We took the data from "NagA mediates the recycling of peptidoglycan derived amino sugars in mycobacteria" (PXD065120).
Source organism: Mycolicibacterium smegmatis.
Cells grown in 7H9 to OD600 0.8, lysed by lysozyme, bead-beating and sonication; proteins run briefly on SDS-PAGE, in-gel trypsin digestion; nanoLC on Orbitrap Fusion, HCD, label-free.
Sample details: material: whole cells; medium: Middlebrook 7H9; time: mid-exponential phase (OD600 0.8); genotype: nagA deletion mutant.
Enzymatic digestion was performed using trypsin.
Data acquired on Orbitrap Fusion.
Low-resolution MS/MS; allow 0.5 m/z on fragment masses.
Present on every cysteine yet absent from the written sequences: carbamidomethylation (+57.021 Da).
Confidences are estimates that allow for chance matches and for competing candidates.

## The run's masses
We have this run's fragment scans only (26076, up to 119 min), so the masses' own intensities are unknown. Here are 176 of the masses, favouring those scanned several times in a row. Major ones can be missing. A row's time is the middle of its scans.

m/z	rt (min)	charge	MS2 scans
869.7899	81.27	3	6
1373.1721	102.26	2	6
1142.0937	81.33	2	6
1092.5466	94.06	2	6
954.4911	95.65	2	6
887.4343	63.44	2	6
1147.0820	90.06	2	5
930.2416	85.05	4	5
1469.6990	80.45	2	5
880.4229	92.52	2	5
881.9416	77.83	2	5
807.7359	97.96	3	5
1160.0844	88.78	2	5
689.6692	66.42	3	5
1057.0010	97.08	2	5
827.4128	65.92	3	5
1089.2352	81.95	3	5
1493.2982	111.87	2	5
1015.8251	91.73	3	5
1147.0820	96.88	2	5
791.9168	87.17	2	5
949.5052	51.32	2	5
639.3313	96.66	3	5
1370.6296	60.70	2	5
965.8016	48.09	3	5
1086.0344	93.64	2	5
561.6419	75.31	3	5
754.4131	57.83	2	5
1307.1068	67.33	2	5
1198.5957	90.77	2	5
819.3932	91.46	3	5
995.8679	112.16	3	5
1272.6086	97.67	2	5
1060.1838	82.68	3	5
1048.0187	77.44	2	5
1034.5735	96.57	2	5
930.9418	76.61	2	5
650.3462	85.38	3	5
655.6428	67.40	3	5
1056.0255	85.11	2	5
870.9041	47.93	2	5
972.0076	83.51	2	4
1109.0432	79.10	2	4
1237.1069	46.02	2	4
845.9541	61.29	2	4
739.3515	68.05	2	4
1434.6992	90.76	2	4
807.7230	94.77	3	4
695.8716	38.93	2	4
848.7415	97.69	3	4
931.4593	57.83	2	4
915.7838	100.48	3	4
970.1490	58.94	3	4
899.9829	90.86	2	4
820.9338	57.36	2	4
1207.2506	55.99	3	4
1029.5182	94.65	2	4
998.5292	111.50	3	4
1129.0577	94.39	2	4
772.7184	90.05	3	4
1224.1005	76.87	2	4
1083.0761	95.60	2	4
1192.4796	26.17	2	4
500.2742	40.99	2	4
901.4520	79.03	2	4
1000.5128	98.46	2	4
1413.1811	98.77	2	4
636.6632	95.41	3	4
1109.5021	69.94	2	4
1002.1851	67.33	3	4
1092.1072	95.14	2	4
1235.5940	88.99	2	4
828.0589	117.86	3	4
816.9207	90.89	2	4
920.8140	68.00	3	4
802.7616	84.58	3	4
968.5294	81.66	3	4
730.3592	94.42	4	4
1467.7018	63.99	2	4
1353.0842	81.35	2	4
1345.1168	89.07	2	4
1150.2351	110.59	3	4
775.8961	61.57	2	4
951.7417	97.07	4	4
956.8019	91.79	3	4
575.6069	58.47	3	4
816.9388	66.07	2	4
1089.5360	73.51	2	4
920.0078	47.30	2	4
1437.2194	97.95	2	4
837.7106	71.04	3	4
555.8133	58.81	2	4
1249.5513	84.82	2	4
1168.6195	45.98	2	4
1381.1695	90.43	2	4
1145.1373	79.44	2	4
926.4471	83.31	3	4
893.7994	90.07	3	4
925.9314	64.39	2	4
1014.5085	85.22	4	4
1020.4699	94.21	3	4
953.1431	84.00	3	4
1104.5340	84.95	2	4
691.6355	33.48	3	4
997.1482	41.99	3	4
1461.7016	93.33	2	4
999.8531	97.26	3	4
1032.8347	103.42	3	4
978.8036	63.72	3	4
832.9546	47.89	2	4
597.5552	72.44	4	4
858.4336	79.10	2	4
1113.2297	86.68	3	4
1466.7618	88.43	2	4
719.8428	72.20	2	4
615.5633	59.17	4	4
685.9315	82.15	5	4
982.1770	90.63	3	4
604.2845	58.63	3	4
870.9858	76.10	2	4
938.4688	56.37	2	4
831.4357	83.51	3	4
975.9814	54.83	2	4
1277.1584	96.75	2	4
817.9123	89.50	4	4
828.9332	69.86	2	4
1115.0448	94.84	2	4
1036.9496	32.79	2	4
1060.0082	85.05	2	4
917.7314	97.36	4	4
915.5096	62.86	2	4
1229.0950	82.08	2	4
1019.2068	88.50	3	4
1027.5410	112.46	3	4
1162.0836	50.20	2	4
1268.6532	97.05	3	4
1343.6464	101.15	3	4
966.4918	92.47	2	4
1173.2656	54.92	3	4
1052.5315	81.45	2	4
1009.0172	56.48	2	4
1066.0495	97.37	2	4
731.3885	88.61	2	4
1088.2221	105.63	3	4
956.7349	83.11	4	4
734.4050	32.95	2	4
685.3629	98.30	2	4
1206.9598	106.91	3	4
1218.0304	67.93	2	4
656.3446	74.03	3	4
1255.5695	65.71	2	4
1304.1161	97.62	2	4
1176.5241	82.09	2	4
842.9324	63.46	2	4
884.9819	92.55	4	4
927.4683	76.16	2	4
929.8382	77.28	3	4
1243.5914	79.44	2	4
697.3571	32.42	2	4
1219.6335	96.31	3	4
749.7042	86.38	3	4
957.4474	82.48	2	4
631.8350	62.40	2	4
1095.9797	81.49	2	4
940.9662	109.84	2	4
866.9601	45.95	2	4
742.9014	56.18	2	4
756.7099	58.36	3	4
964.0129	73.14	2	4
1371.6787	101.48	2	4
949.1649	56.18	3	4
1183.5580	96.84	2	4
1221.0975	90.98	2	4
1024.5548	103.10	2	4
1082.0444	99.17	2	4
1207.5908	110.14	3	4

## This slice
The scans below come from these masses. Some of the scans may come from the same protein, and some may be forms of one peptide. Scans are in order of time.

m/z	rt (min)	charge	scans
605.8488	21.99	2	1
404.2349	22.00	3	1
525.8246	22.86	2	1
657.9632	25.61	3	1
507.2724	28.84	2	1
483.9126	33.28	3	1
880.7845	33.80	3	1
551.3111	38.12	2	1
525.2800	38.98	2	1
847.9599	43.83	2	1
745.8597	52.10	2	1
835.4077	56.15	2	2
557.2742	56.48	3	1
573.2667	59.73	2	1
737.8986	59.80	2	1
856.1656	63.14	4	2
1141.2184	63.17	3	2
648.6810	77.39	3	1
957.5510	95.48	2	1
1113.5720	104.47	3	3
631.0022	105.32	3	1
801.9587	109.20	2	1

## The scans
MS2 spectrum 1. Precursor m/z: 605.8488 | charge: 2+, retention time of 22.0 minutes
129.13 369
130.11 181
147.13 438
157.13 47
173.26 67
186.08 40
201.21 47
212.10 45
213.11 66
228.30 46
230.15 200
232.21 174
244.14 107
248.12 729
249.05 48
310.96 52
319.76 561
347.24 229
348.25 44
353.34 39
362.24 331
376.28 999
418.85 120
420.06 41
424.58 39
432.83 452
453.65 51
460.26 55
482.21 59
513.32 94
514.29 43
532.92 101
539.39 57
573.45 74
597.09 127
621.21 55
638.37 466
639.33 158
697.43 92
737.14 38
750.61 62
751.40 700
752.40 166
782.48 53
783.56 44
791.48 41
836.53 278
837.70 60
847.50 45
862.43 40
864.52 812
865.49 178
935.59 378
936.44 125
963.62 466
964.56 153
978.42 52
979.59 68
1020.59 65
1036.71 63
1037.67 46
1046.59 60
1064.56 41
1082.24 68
Matched peaks:
ion	m/z
b_7++	376.28
b_8	864.52
y_2	248.12
b_7	751.40
b_6++	319.76
b_6	638.37
b_9	963.62
b_8++	432.83
y_1	147.13
a_1 or y_1-H2O	129.13
a_8	836.53
y_3 or b_3-H2O	347.24
y_2-H2O	230.15
b_8 iso1	865.49
b_7 iso1	752.40
b_6 iso1	639.33
b_9 iso1	964.56
prec-H2O++	597.09
b_10++	532.92
y_5	573.45
b_10-H2O	1046.59
b_6-NH3	621.21
y_4	460.26
b_2	228.30
b_8-NH3	847.50
b_10	1064.56
ID: RAHGTDIIVTK (prob. 99%)

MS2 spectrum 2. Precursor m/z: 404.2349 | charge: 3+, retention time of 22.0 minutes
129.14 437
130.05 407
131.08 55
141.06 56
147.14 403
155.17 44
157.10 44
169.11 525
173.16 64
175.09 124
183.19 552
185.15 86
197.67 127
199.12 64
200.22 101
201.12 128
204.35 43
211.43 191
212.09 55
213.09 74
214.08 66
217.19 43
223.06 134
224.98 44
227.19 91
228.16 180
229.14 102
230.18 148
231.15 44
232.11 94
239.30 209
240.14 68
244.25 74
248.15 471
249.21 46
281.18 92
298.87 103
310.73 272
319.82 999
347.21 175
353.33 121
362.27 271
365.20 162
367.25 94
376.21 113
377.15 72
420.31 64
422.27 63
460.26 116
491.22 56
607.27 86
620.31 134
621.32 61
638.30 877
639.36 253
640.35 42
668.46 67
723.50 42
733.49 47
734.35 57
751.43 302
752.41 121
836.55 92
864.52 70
Same neutral mass as scan 1, at another charge and at about the same time. The peaks in common include that scan's b_6, b_6++, b_7, b_7++, b_8, y_1, y_2 and y_4.
Matched peaks:
ion	m/z
b_6++	319.82
b_6	638.30
b_3++	183.19
y_2	248.15
a_1 or y_1-H2O	129.14
y_1	147.14
b_7	751.43
b_6-H2O++	310.73
b_6 iso1	639.36
b_2	228.16
y_3	347.21
b_3	365.20
y_2-H2O	230.18
b_6-H2O	620.31
b_7 iso1	752.41
y_4	460.26
b_7++	376.21
a_2	200.22
b_7-H2O++	367.25
b_8	864.52
b_4	422.27
b_6-H2O iso1	621.32
b_7-NH3	734.35
ID: RAHGTDIIVTK (prob. 99%)

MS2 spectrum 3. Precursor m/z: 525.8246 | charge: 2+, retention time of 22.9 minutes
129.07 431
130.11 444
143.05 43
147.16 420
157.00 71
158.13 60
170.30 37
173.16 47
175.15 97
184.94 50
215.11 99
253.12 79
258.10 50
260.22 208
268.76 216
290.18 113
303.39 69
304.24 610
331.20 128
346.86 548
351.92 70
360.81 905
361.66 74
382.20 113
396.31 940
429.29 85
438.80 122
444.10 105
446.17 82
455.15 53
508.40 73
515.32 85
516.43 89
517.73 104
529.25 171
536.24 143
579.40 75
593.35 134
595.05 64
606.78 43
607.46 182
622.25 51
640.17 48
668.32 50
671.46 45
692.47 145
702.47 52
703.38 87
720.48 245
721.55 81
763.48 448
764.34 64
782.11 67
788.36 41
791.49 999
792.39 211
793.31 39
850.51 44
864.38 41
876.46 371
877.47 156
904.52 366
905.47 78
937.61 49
Matched peaks:
ion	m/z
b_7	791.49
b_7++	396.31
b_6++	360.81
b_5++	304.24
y_1-NH3	130.11
y_1-H2O	129.07
y_1	147.16
b_8	904.52
b_6	720.48
b_4++	268.76
b_7 iso1	792.39
y_2	260.22
b_5	607.46
a_6	692.47
b_4	536.24
y_3	331.20
b_3-NH3	382.20
b_6-NH3	703.38
y_5	515.32
b_6 iso1	721.55
b_2-NH3	253.12
b_8 iso1	905.47
a_5	579.40
a_4	508.40
b_6-H2O	702.47
y_8	937.61
ID: IREHALAIK (prob. 99%)

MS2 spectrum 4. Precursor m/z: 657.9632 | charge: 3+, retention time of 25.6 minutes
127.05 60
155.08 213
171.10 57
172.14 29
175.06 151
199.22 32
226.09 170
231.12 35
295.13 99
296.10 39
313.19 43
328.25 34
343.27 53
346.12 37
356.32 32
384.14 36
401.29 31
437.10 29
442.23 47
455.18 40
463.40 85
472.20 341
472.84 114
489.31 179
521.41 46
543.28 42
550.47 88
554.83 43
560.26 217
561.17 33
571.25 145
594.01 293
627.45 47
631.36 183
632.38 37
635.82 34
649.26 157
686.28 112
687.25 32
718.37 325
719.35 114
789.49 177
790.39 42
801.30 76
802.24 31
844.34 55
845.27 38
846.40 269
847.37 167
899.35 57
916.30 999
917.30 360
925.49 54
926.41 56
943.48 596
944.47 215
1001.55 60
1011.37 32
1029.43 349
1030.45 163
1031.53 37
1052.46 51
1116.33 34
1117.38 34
Matched peaks:
ion	m/z
b_10	916.30
y_10	943.48
b_10 iso1	917.30
b_11	1029.43
y_10++	472.20
y_7	718.37
y_9	846.40
y_5	560.26
y_10 iso1	944.47
y_6	631.36
y_4	489.31
y_8	789.49
y_9 iso1	847.37
b_11 iso1	1030.45
y_1	175.06
b_7	571.25
y_7 iso1	719.35
b_8	686.28
y_10-H2O++	463.40
b_9	801.30
y_10-NH3	926.41
y_10-H2O	925.49
b_6	442.23
y_8 iso1	790.39
y_6 iso1	632.38
b_4	328.25
y_5 iso1	561.17
b_11-H2O	1011.37
b_8 iso1	687.25
b_9 iso1	802.24
b_9++	401.29
ID: RGGGGGEDDDLPGASAAGQER (prob. 99%)

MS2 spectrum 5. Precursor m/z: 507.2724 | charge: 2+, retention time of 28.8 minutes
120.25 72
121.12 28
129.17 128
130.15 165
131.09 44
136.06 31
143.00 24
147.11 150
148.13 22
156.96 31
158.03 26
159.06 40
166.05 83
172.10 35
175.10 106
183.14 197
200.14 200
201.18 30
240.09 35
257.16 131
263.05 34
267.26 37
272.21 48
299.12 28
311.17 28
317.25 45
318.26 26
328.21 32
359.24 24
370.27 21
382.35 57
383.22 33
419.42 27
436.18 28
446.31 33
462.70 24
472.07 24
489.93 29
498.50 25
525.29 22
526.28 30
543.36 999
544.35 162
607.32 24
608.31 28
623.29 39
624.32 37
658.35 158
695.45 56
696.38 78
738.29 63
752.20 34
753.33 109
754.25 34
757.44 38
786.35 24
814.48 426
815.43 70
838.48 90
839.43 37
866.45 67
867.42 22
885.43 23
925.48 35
Matched peaks:
ion	m/z
y_5	543.36
y_8	814.48
b_2	200.14
b_2-NH3	183.14
y_5 iso1	544.35
y_6	658.35
b_3	257.16
y_1	175.10
y_8 iso1	815.43
y_5++	272.21
y_7	757.44
y_9-NH3	925.48
a_2	172.10
b_3-NH3	240.09
y_4	446.31
a_4	328.21
y_5-NH3	526.28
y_3	359.24
y_5-H2O	525.29
ID: AQGVDPSAIR (prob. 99%)

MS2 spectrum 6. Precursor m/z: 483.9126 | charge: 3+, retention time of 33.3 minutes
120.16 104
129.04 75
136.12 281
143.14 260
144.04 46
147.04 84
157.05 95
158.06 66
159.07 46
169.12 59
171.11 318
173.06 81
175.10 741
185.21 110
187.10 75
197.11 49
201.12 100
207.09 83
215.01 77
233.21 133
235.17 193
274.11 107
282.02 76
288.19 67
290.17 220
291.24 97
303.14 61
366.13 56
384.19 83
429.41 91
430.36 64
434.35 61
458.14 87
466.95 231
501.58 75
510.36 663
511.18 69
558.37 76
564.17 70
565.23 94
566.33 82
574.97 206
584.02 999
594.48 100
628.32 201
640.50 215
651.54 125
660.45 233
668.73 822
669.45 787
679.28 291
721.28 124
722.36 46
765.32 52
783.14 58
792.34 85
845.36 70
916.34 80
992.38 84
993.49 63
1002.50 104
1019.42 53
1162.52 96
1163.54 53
Matched peaks:
ion	m/z
y_9++	584.02
y_11++	668.73
y_1	175.10
y_8++	510.36
b_2	171.11
Imm-Y	136.12
a_2	143.14
y_7++	466.95
y_2	290.17
y_10++	640.50
y_9-H2O++	574.97
y_5-NH3	721.28
Imm-F	120.16
y_1-H2O	157.05
b_8-H2O++ or y_6-H2O++	429.41
y_8	1019.42
y_5-NH3 iso1	722.36
ID: LGLFSGHYREDR (prob. 99%)

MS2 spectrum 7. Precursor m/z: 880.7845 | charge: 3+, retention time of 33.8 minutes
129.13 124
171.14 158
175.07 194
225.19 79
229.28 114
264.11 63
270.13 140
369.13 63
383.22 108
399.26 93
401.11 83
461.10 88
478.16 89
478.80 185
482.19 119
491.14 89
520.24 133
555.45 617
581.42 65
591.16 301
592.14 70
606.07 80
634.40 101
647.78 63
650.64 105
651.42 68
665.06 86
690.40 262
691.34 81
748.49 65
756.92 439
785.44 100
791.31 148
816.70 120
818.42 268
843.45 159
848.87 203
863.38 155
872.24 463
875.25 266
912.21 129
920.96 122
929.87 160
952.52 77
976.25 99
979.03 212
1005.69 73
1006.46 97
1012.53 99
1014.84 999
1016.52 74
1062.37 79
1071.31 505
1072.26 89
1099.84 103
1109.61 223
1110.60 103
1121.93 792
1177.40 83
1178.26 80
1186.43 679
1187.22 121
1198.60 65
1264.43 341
Matched peaks:
ion	m/z
y_18++	1014.84
y_20++	1121.93
y_21++	1186.43
y_10++	555.45
y_19++	1071.31
y_15++	872.24
y_23++	1264.43
y_5	591.16
y_7	818.42
y_6	690.40
y_10	1109.61
y_17++	979.03
y_1	175.07
y_16++	929.87
b_16++	843.45
b_2	171.14
y_21+++	791.31
b_3	270.13
y_4	520.24
b_17++	912.21
b_5-H2O	482.19
y_3	383.22
y_10 iso1	1110.60
b_18++	976.25
y_9	1012.53
b_4	399.26
y_8++	478.16
b_12-H2O++	665.06
y_6 iso1	691.34
b_19-H2O++	1016.52
y_18-H2O++	1005.69
y_5 iso1	592.14
y_12++	647.78
ID: LGVETIAVDRYENAPGHQVAHHAR (prob. 99%)

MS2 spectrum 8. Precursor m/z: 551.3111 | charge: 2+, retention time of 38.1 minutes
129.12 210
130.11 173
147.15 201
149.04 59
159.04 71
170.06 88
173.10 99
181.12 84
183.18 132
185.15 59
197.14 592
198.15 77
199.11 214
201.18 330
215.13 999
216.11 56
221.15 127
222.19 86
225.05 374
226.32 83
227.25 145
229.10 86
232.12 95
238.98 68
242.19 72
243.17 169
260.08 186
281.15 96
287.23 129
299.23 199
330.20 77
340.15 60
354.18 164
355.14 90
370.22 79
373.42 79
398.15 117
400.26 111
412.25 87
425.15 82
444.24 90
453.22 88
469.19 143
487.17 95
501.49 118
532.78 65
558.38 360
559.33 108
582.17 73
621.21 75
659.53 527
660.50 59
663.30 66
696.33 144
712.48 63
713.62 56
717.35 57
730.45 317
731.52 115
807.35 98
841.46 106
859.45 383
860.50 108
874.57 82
Matched peaks:
ion	m/z
a_2	215.13
y_7	659.53
y_9	859.45
b_2-H2O	225.05
y_6	558.38
y_8	730.45
y_1-H2O	129.12
y_1	147.15
y_2	260.08
b_2	243.17
b_3-H2O	354.18
y_5	501.49
y_8 iso1	731.52
y_9 iso1	860.50
y_6 iso1	559.33
y_9-H2O	841.46
y_4	444.24
b_4-H2O	425.15
y_3	373.42
y_7++	330.20
y_2-H2O	242.19
y_8-H2O	712.48
y_7 iso1	660.50
ID: EIEATGGAIIK (prob. 99%)

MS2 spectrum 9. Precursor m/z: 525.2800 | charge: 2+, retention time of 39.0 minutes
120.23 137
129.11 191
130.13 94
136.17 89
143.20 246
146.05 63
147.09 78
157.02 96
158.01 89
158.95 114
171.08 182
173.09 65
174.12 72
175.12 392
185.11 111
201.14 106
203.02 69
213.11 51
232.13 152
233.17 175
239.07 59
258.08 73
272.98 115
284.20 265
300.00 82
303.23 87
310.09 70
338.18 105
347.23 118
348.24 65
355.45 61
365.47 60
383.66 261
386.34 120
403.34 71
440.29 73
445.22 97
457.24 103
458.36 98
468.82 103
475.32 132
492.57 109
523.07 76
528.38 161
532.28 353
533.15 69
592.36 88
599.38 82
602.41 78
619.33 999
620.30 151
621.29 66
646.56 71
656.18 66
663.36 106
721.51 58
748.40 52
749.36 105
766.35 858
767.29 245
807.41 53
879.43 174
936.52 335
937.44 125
Relative to scan 6, the neutral mass is about 400.17 Da lighter. Recurring here: that scan's b_2 and y_1. Moved by the same mass, divided by the ion's charge: that scan's y_8 to 619.33 (y_5 here), y_8++ to 310.09 (y_5++ here), y_9++ to 383.66 (y_6++ here), y_10++ to 440.29 (y_7++ here), y_11++ to 468.82 (y_8++ here).
Matched peaks:
ion	m/z
y_5	619.33
y_6	766.35
y_1	175.12
y_4	532.28
y_8	936.52
b_3	284.20
y_6++	383.66
a_2	143.20
y_6 iso1	767.29
b_2	171.08
y_7	879.43
y_5 iso1	620.30
Imm-F	120.23
y_3	475.32
y_8 iso1	937.44
y_6-NH3	749.36
y_2	338.18
y_8++	468.82
y_3-H2O	457.24
y_1-H2O	157.02
Imm-Y	136.17
y_5-NH3	602.41
y_7++	440.29
a_4	403.34
y_5++	310.09
y_4 iso1	533.15
y_6-H2O	748.40
ID: LGLFSGHYR (prob. 99%)

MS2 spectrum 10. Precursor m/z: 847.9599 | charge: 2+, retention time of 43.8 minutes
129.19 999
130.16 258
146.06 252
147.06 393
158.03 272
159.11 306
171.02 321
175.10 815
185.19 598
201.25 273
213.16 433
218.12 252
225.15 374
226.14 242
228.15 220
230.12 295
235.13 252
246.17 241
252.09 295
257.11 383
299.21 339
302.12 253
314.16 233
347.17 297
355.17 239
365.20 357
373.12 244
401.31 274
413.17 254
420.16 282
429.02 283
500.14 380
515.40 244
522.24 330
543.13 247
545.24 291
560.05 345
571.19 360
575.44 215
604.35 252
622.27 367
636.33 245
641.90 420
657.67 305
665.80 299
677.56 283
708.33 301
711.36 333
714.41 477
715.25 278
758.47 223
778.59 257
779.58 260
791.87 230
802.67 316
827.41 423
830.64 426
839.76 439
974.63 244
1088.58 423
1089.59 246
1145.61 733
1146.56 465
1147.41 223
Matched peaks:
ion	m/z
y_1	175.10
y_11	1145.61
a_2	185.19
y_6	714.41
y_11 iso1	1146.56
b_2	213.16
y_10	1088.58
y_7	827.41
y_12++	641.90
y_3-H2O	365.20
y_6 iso1	715.25
y_1-NH3	158.03
b_4	413.17
y_10 iso1	1089.59
a_7	636.33
y_8	974.63
ID: VILSHGGGFLPYAAHR (prob. 99%)

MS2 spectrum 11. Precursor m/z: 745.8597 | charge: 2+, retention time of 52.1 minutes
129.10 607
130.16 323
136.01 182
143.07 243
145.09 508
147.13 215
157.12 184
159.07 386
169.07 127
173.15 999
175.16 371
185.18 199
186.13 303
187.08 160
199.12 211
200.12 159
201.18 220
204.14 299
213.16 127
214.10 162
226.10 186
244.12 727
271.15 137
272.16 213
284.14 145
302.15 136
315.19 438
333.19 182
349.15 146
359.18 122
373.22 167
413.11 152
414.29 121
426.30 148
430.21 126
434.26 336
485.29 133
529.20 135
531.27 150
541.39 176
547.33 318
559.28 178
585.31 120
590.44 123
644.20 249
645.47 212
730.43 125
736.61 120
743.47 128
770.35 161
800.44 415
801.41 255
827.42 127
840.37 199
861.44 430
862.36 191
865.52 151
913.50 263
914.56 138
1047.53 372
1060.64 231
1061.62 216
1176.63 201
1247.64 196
Matched peaks:
ion	m/z
b_2	173.15
b_3	244.12
y_1-H2O	129.10
a_2	145.09
b_4	315.19
y_8	861.44
Imm-W	159.07
y_9	1047.53
y_4	434.26
y_5	547.33
y_2-H2O	186.13
y_2	204.14
y_1	147.13
y_10	1176.63
y_11	1247.64
y_8 iso1	862.36
b_3-H2O	226.10
y_3	333.19
b_5-H2O	426.30
ID: TAAAEWDAQLTEGK (prob. 99%)

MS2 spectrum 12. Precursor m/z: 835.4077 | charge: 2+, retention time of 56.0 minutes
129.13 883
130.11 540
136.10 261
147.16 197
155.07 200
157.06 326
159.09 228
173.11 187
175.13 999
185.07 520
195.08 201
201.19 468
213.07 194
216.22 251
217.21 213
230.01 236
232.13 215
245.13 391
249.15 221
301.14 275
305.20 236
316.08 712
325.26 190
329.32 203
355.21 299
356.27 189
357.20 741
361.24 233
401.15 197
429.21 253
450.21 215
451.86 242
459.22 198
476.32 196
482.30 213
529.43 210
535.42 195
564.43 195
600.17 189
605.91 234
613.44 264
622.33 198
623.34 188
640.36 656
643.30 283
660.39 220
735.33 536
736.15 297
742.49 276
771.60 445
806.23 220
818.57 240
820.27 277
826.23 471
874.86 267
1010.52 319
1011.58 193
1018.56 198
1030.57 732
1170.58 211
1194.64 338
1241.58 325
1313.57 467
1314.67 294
Matched peaks:
ion	m/z
y_1	175.13
b_3	357.20
y_9	1030.57
b_6	640.36
y_13++	735.33
prec-H2O++	826.23
b_2	201.19
y_12	1313.57
b_11	1194.64
y_1-H2O	157.06
b_9	1010.52
y_12 iso1	1314.67
y_6-NH3	643.30
y_3-H2O	361.24
Imm-W	159.09
y_6	660.39
y_2	232.13
a_3	329.32
b_6-H2O	622.33
y_4	476.32
b_9 iso1	1011.58
a_2	173.11
ID: AERPGEPSWPSPFGR (prob. 99%)

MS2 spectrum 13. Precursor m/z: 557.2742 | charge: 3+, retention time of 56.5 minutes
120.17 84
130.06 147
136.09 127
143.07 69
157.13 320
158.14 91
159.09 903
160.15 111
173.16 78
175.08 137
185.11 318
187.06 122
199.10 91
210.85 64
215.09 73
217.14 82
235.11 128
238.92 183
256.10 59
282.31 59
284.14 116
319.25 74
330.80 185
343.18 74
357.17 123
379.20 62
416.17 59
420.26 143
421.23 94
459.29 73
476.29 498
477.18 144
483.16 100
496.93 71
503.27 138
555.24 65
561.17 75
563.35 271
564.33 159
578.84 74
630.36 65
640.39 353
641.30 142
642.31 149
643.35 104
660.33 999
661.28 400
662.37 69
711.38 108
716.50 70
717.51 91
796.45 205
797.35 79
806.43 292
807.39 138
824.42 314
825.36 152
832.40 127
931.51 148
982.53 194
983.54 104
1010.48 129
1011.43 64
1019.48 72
The same neutral mass as scan 12, in a different charge state and at about the same time. Shared peaks include that scan's b_3, b_6, b_9, y_1, y_4 and y_6.
Matched peaks:
ion	m/z
y_6	660.33
Imm-W	159.09
y_4	476.29
y_6 iso1	661.28
b_6	640.39
y_1-H2O	157.13
b_8	824.42
b_8-H2O	806.43
y_5	563.35
y_6++	330.80
y_4++	238.92
b_8 iso1	825.36
y_6-H2O	642.31
y_4 iso1	477.18
b_6 iso1	641.30
b_8-H2O iso1	807.39
y_1	175.08
b_9	1010.48
b_3	357.17
Imm-F	120.17
a_2	173.16
y_2-NH3	215.09
y_4-NH3	459.29
b_9-H2O++	496.93
b_9 iso1	1011.43
y_3	379.20
b_5++	256.10
y_5++	282.31
ID: AERPGEPSWPSPFGR (prob. 99%)

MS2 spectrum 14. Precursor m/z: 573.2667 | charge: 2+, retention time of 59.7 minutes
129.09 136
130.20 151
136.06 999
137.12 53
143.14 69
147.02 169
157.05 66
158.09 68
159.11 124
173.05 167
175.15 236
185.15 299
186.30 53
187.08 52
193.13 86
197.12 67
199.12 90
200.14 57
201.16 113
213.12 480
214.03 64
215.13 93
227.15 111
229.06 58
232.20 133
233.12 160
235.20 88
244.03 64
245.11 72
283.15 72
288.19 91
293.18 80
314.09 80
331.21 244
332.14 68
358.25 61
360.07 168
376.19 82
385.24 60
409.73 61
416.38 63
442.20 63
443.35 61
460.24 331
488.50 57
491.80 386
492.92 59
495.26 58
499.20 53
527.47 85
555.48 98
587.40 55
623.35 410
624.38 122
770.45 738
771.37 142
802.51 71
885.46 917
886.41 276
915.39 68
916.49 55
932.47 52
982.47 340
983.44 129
Matched peaks:
ion	m/z
y_7	885.46
y_6	770.45
y_5	623.35
y_8++	491.80
y_8	982.47
y_4	460.24
y_7 iso1	886.41
y_3	331.21
y_1	175.15
a_2	233.12
y_6 iso1	771.37
y_2	232.20
y_8 iso1	983.44
y_5 iso1	624.38
y_2-NH3	215.13
b_3	376.19
y_1-NH3	158.09
y_1-H2O	157.05
y_4-H2O	442.20
b_3-H2O	358.25
a_4	495.26
ID: YPDFYEVGR (prob. 98%)

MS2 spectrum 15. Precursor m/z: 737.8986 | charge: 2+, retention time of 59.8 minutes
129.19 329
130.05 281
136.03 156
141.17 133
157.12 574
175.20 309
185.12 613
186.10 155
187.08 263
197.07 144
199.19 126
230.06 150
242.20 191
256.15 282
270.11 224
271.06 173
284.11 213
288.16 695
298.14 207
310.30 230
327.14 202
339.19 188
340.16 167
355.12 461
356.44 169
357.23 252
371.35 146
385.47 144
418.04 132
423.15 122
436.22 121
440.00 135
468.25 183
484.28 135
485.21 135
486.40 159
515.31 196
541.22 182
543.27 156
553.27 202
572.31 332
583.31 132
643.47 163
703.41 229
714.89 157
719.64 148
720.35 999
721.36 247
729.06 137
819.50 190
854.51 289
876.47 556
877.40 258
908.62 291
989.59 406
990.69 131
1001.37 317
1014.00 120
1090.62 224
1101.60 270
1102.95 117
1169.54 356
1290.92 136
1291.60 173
Matched peaks:
ion	m/z
y_6	720.35
b_2	185.12
a_2	157.12
y_8	876.47
y_9	989.59
y_1	175.20
b_3	256.15
y_8 iso1	877.40
a_4	357.23
y_6 iso1	721.36
y_10	1090.62
y_7	819.50
b_5-H2O	468.25
b_5 or y_9-H2O++	486.40
Imm-Y	136.03
prec-H2O++	729.06
y_9 iso1	990.69
ID: LAAETLGVPTSPYR (prob. 99%)

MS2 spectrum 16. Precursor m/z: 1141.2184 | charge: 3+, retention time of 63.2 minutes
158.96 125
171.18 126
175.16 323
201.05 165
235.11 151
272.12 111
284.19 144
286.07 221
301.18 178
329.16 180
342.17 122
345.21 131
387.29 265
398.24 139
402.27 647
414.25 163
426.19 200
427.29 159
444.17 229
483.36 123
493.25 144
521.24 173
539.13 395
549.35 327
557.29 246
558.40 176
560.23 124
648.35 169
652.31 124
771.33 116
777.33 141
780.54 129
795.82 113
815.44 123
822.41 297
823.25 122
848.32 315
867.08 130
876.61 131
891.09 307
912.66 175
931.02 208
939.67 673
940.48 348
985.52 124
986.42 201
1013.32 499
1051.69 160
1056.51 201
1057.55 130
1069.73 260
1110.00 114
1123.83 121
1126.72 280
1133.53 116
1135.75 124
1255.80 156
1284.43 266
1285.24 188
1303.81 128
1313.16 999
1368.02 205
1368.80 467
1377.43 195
Matched peaks:
ion	m/z
y_17++	939.67
y_18++	1013.32
b_6-H2O	539.13
y_1	175.16
y_8	848.32
y_16++	891.09
y_15++	822.41
y_24++ or b_14	1284.43
y_19++	1069.73
b_6	557.29
y_4-H2O	444.17
y_2-H2O	286.07
y_10 or b_12	1056.51
y_13	1377.43
b_4	329.16
a_4	301.18
y_6	648.35
a_5	414.25
y_23++	1255.80
y_9++	493.25
y_7	777.33
b_2	171.18
b_7-H2O	652.31
y_9	985.52
b_3	272.12
ID: IGTGLDIQGGGSDLIFPHHEYSAAHAESVTGER (prob. 98%)

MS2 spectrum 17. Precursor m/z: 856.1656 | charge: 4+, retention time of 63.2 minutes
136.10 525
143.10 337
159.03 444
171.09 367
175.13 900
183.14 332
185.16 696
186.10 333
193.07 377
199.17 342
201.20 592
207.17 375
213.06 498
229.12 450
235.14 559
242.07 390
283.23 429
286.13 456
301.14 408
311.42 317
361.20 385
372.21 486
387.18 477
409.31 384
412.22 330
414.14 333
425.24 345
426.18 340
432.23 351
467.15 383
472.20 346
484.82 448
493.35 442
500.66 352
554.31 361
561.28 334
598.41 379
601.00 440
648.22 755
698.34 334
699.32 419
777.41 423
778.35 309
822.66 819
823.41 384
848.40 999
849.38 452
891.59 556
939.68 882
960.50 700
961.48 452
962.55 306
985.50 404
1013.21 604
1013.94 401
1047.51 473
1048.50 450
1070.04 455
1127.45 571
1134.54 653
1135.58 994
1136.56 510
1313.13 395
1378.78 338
Same neutral mass as scan 16, in a different charge state and at about the same time. The peaks in common include that scan's b_2, y_1, y_6, y_7, y_8, y_9, y_17++ and y_18++.
Matched peaks:
ion	m/z
y_8	848.40
y_1	175.13
y_17++	939.68
y_6	648.22
y_18++	1013.21
y_11	1127.45
Imm-Y	136.10
y_8 iso1	849.38
y_7	777.41
y_9	985.50
y_3	361.20
b_2	171.09
a_2	143.10
y_5	561.28
ID: IGTGLDIQGGGSDLIFPHHEYSAAHAESVTGER (prob. 90%)

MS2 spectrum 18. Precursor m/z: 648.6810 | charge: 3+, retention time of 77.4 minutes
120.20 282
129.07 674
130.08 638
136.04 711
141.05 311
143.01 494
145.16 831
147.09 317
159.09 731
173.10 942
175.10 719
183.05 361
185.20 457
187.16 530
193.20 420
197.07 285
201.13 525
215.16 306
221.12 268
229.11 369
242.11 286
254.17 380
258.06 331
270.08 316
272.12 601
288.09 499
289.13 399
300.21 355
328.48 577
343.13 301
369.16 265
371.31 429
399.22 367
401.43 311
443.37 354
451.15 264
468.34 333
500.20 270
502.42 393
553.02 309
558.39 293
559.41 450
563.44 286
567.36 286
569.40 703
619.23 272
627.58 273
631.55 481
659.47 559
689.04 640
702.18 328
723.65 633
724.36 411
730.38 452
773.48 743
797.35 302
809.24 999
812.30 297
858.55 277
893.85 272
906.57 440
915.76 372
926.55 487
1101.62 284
Relative to scan 8, this peptide measures about 842.41 Da heavier. The peaks in common include scan 8's y_1, y_6, y_7 and y_8.
Matched peaks:
ion	m/z
b_2	173.10
a_2	145.16
y_1-H2O	129.07
y_7	659.47
b_3	288.09
y_8	730.38
y_1	147.09
y_6	558.39
y_2-H2O	242.11
y_11	1101.62
b_4-H2O	369.16
ID: TADVDAAAKEIEATGGAIIK (prob. 90%)

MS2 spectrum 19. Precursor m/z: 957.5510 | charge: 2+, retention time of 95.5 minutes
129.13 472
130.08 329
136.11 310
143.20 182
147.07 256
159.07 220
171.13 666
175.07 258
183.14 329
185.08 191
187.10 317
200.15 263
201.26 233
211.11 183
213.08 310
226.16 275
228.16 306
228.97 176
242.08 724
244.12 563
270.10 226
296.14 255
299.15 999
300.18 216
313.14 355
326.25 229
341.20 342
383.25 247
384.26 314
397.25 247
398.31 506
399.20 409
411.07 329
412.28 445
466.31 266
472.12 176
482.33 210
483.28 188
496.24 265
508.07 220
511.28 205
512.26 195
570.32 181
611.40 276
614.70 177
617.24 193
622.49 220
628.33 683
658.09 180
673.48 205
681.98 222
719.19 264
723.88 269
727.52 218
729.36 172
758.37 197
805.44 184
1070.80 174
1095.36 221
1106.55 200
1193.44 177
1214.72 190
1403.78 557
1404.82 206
Matched peaks:
ion	m/z
b_3	242.08
y_6	628.33
b_2	171.13
y_13	1403.78
y_1-H2O	129.13
b_5	412.28
y_3-H2O or a_4	313.14
b_4	341.20
a_5	384.26
Imm-Y	136.11
y_6-NH3	611.40
y_2-H2O	200.15
y_1	147.07
y_13 iso1	1404.82
b_6	511.28
y_10	1106.55
a_2	143.20
y_7	729.36
ID: IGAVAVPLSTLYTPAEIAK (prob. 99%)

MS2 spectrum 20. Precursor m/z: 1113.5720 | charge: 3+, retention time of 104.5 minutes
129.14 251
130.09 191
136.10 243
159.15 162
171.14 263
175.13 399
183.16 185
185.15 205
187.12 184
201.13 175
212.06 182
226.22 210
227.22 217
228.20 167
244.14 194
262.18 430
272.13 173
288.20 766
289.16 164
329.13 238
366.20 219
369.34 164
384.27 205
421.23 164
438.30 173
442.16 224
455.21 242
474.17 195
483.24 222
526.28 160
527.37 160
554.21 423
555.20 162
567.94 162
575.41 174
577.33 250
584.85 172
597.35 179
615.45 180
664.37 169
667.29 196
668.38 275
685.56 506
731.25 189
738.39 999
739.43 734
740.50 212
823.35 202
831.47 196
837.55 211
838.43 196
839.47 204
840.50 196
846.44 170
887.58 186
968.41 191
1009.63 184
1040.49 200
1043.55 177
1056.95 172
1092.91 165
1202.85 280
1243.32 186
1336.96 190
Matched peaks:
ion	m/z
y_6	738.39
y_2	288.20
b_7	554.21
y_1	175.13
y_12++	668.38
Imm-Y	136.10
b_6	455.21
y_8++	483.24
b_5-H2O	366.20
y_7	837.55
b_3	226.22
b_5	384.27
b_8	667.29
y_26++	1336.96
b_10	887.58
b_12	1043.55
y_10++	575.41
b_7 iso1	555.20
a_7	526.28
ID: APGASAVIYGGVDATGVVFDGVDAALQVPHTDIR (prob. 90%)

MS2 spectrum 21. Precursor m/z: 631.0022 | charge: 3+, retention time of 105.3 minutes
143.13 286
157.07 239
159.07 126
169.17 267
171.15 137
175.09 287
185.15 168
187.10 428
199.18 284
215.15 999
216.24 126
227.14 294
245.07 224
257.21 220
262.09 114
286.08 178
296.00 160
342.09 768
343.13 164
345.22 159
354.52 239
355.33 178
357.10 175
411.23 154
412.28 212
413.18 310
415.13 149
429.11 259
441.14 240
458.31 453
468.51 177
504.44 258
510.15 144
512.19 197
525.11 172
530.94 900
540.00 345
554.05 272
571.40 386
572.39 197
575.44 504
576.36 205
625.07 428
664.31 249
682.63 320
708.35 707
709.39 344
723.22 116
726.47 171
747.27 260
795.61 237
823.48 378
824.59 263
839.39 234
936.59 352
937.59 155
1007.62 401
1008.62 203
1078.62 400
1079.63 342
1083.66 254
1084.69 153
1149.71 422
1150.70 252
Matched peaks:
ion	m/z
b_2	215.15
y_15+++ or y_10-H2O++	530.94
y_6 or b_14-H2O++	708.35
y_11++	575.44
y_4	458.31
a_2	187.10
y_11	1149.71
y_9	1007.62
y_10	1078.62
y_5	571.40
y_7	823.48
y_8	936.59
y_10++	540.00
y_10 iso1	1079.63
y_13++	682.63
y_1	175.09
y_9++	504.44
y_11 iso1	1150.70
y_1-H2O	157.07
y_15++	795.61
y_2-NH3	257.21
y_7++	412.28
y_9 iso1	1008.62
y_3	345.22
y_8 iso1	937.59
b_5-H2O	510.15
ID: VDSPEDVAAALDHLLAVR (prob. 99%)

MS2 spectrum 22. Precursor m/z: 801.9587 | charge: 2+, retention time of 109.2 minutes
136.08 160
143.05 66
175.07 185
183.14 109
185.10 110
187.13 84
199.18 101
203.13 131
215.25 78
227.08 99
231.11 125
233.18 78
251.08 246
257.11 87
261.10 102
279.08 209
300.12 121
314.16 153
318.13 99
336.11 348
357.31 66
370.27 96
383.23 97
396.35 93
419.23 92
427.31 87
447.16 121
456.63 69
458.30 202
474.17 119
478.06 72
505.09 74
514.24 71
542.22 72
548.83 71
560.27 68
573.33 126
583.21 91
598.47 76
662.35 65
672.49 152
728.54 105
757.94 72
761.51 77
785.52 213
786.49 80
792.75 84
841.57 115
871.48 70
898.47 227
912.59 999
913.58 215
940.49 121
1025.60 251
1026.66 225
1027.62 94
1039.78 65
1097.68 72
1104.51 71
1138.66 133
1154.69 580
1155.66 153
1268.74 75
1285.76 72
Matched peaks:
ion	m/z
y_8	912.59
y_9	1025.60
y_8 iso1	913.58
y_1	175.07
y_10	1138.66
a_2	203.13
b_2	231.11
b_3-H2O	300.12
b_4-H2O	447.16
y_4	474.17
b_3	318.13
y_3-NH3	370.27
y_2-NH3	257.11
prec-H2O++	792.75
y_11-NH3	1268.74
y_11	1285.76
y_8++	456.63
b_5-H2O	560.27
ID: TESFLLPILDSLVR (prob. 99%)

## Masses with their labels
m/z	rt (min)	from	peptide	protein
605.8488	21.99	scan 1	RAHGTDIIVTK	UPF0336 protein MSMEG_1340 (A0QS40)
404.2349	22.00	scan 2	RAHGTDIIVTK	UPF0336 protein MSMEG_1340 (A0QS40)
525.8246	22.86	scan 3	IREHALAIK	UPF0336 protein MSMEG_1340 (A0QS40)
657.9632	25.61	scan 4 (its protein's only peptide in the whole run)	RGGGGGEDDDLPGASAAGQER	pup (rests on one peptide)
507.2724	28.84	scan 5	AQGVDPSAIR	mshC
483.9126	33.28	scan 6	LGLFSGHYREDR	mshC
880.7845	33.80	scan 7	LGVETIAVDRYENAPGHQVAHHAR	purT
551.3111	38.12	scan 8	EIEATGGAIIK	MSMEG_6630
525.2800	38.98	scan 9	LGLFSGHYR	mshC
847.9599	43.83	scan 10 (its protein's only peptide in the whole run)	VILSHGGGFLPYAAHR	Amidohydrolase 2 (A0QZJ1) (rests on one peptide)
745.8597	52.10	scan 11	TAAAEWDAQLTEGK	otsB
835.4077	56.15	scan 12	AERPGEPSWPSPFGR	mshC
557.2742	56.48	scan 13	AERPGEPSWPSPFGR	mshC
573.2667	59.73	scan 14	YPDFYEVGR	UPF0336 protein MSMEG_1340 (A0QS40)
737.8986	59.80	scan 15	LAAETLGVPTSPYR	purT
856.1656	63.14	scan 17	IGTGLDIQGGGSDLIFPHHEYSAAHAESVTGER	mshC
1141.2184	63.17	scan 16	IGTGLDIQGGGSDLIFPHHEYSAAHAESVTGER	mshC
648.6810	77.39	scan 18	TADVDAAAKEIEATGGAIIK	MSMEG_6630
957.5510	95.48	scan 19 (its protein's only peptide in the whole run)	IGAVAVPLSTLYTPAEIAK	AMP-binding enzyme (A0QXY3) (rests on one peptide)
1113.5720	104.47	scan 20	APGASAVIYGGVDATGVVFDGVDAALQVPHTDIR	purT
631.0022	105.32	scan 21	VDSPEDVAAALDHLLAVR	otsB
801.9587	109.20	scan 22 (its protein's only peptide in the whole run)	TESFLLPILDSLVR	DEAD/DEAH box helicase-like protein (I7F7Y5) (rests on one peptide)

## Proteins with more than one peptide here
- Scans 1, 2, 3 and 14: 3 peptides of UPF0336 protein MSMEG_1340 (MSMEG_1340, A0QS40). These scans cover residues 14-22, 25-33 and 114-124 of its 158 residues.
- Scans 5, 6, 9, 12, 13, 16 and 17: 5 peptides of L-cysteine:1D-myo-inositol 2-amino-2-deoxy-alpha-D-glucopyranoside ligase (mshC, A0QZY0). These scans cover residues 208-222, 239-271 and 305-326 of its 412 residues.
- Scans 7, 15 and 20: 3 peptides of Formate-dependent phosphoribosylglycinamide formyltransferase (purT, A0R2Y2). These scans cover residues 34-57, 121-134 and 325-358 of its 400 residues.
- Scans 8 and 18: 2 peptides of Uncharacterized protein MSMEG_6630 (MSMEG_6630, A0R6Q0). These scans cover residues 68-87 of its 116 residues.
- Scans 11 and 21: 2 peptides of Trehalose 6-phosphate phosphatase (otsB, A0R529). These scans cover residues 152-165 and 229-246 of its 249 residues.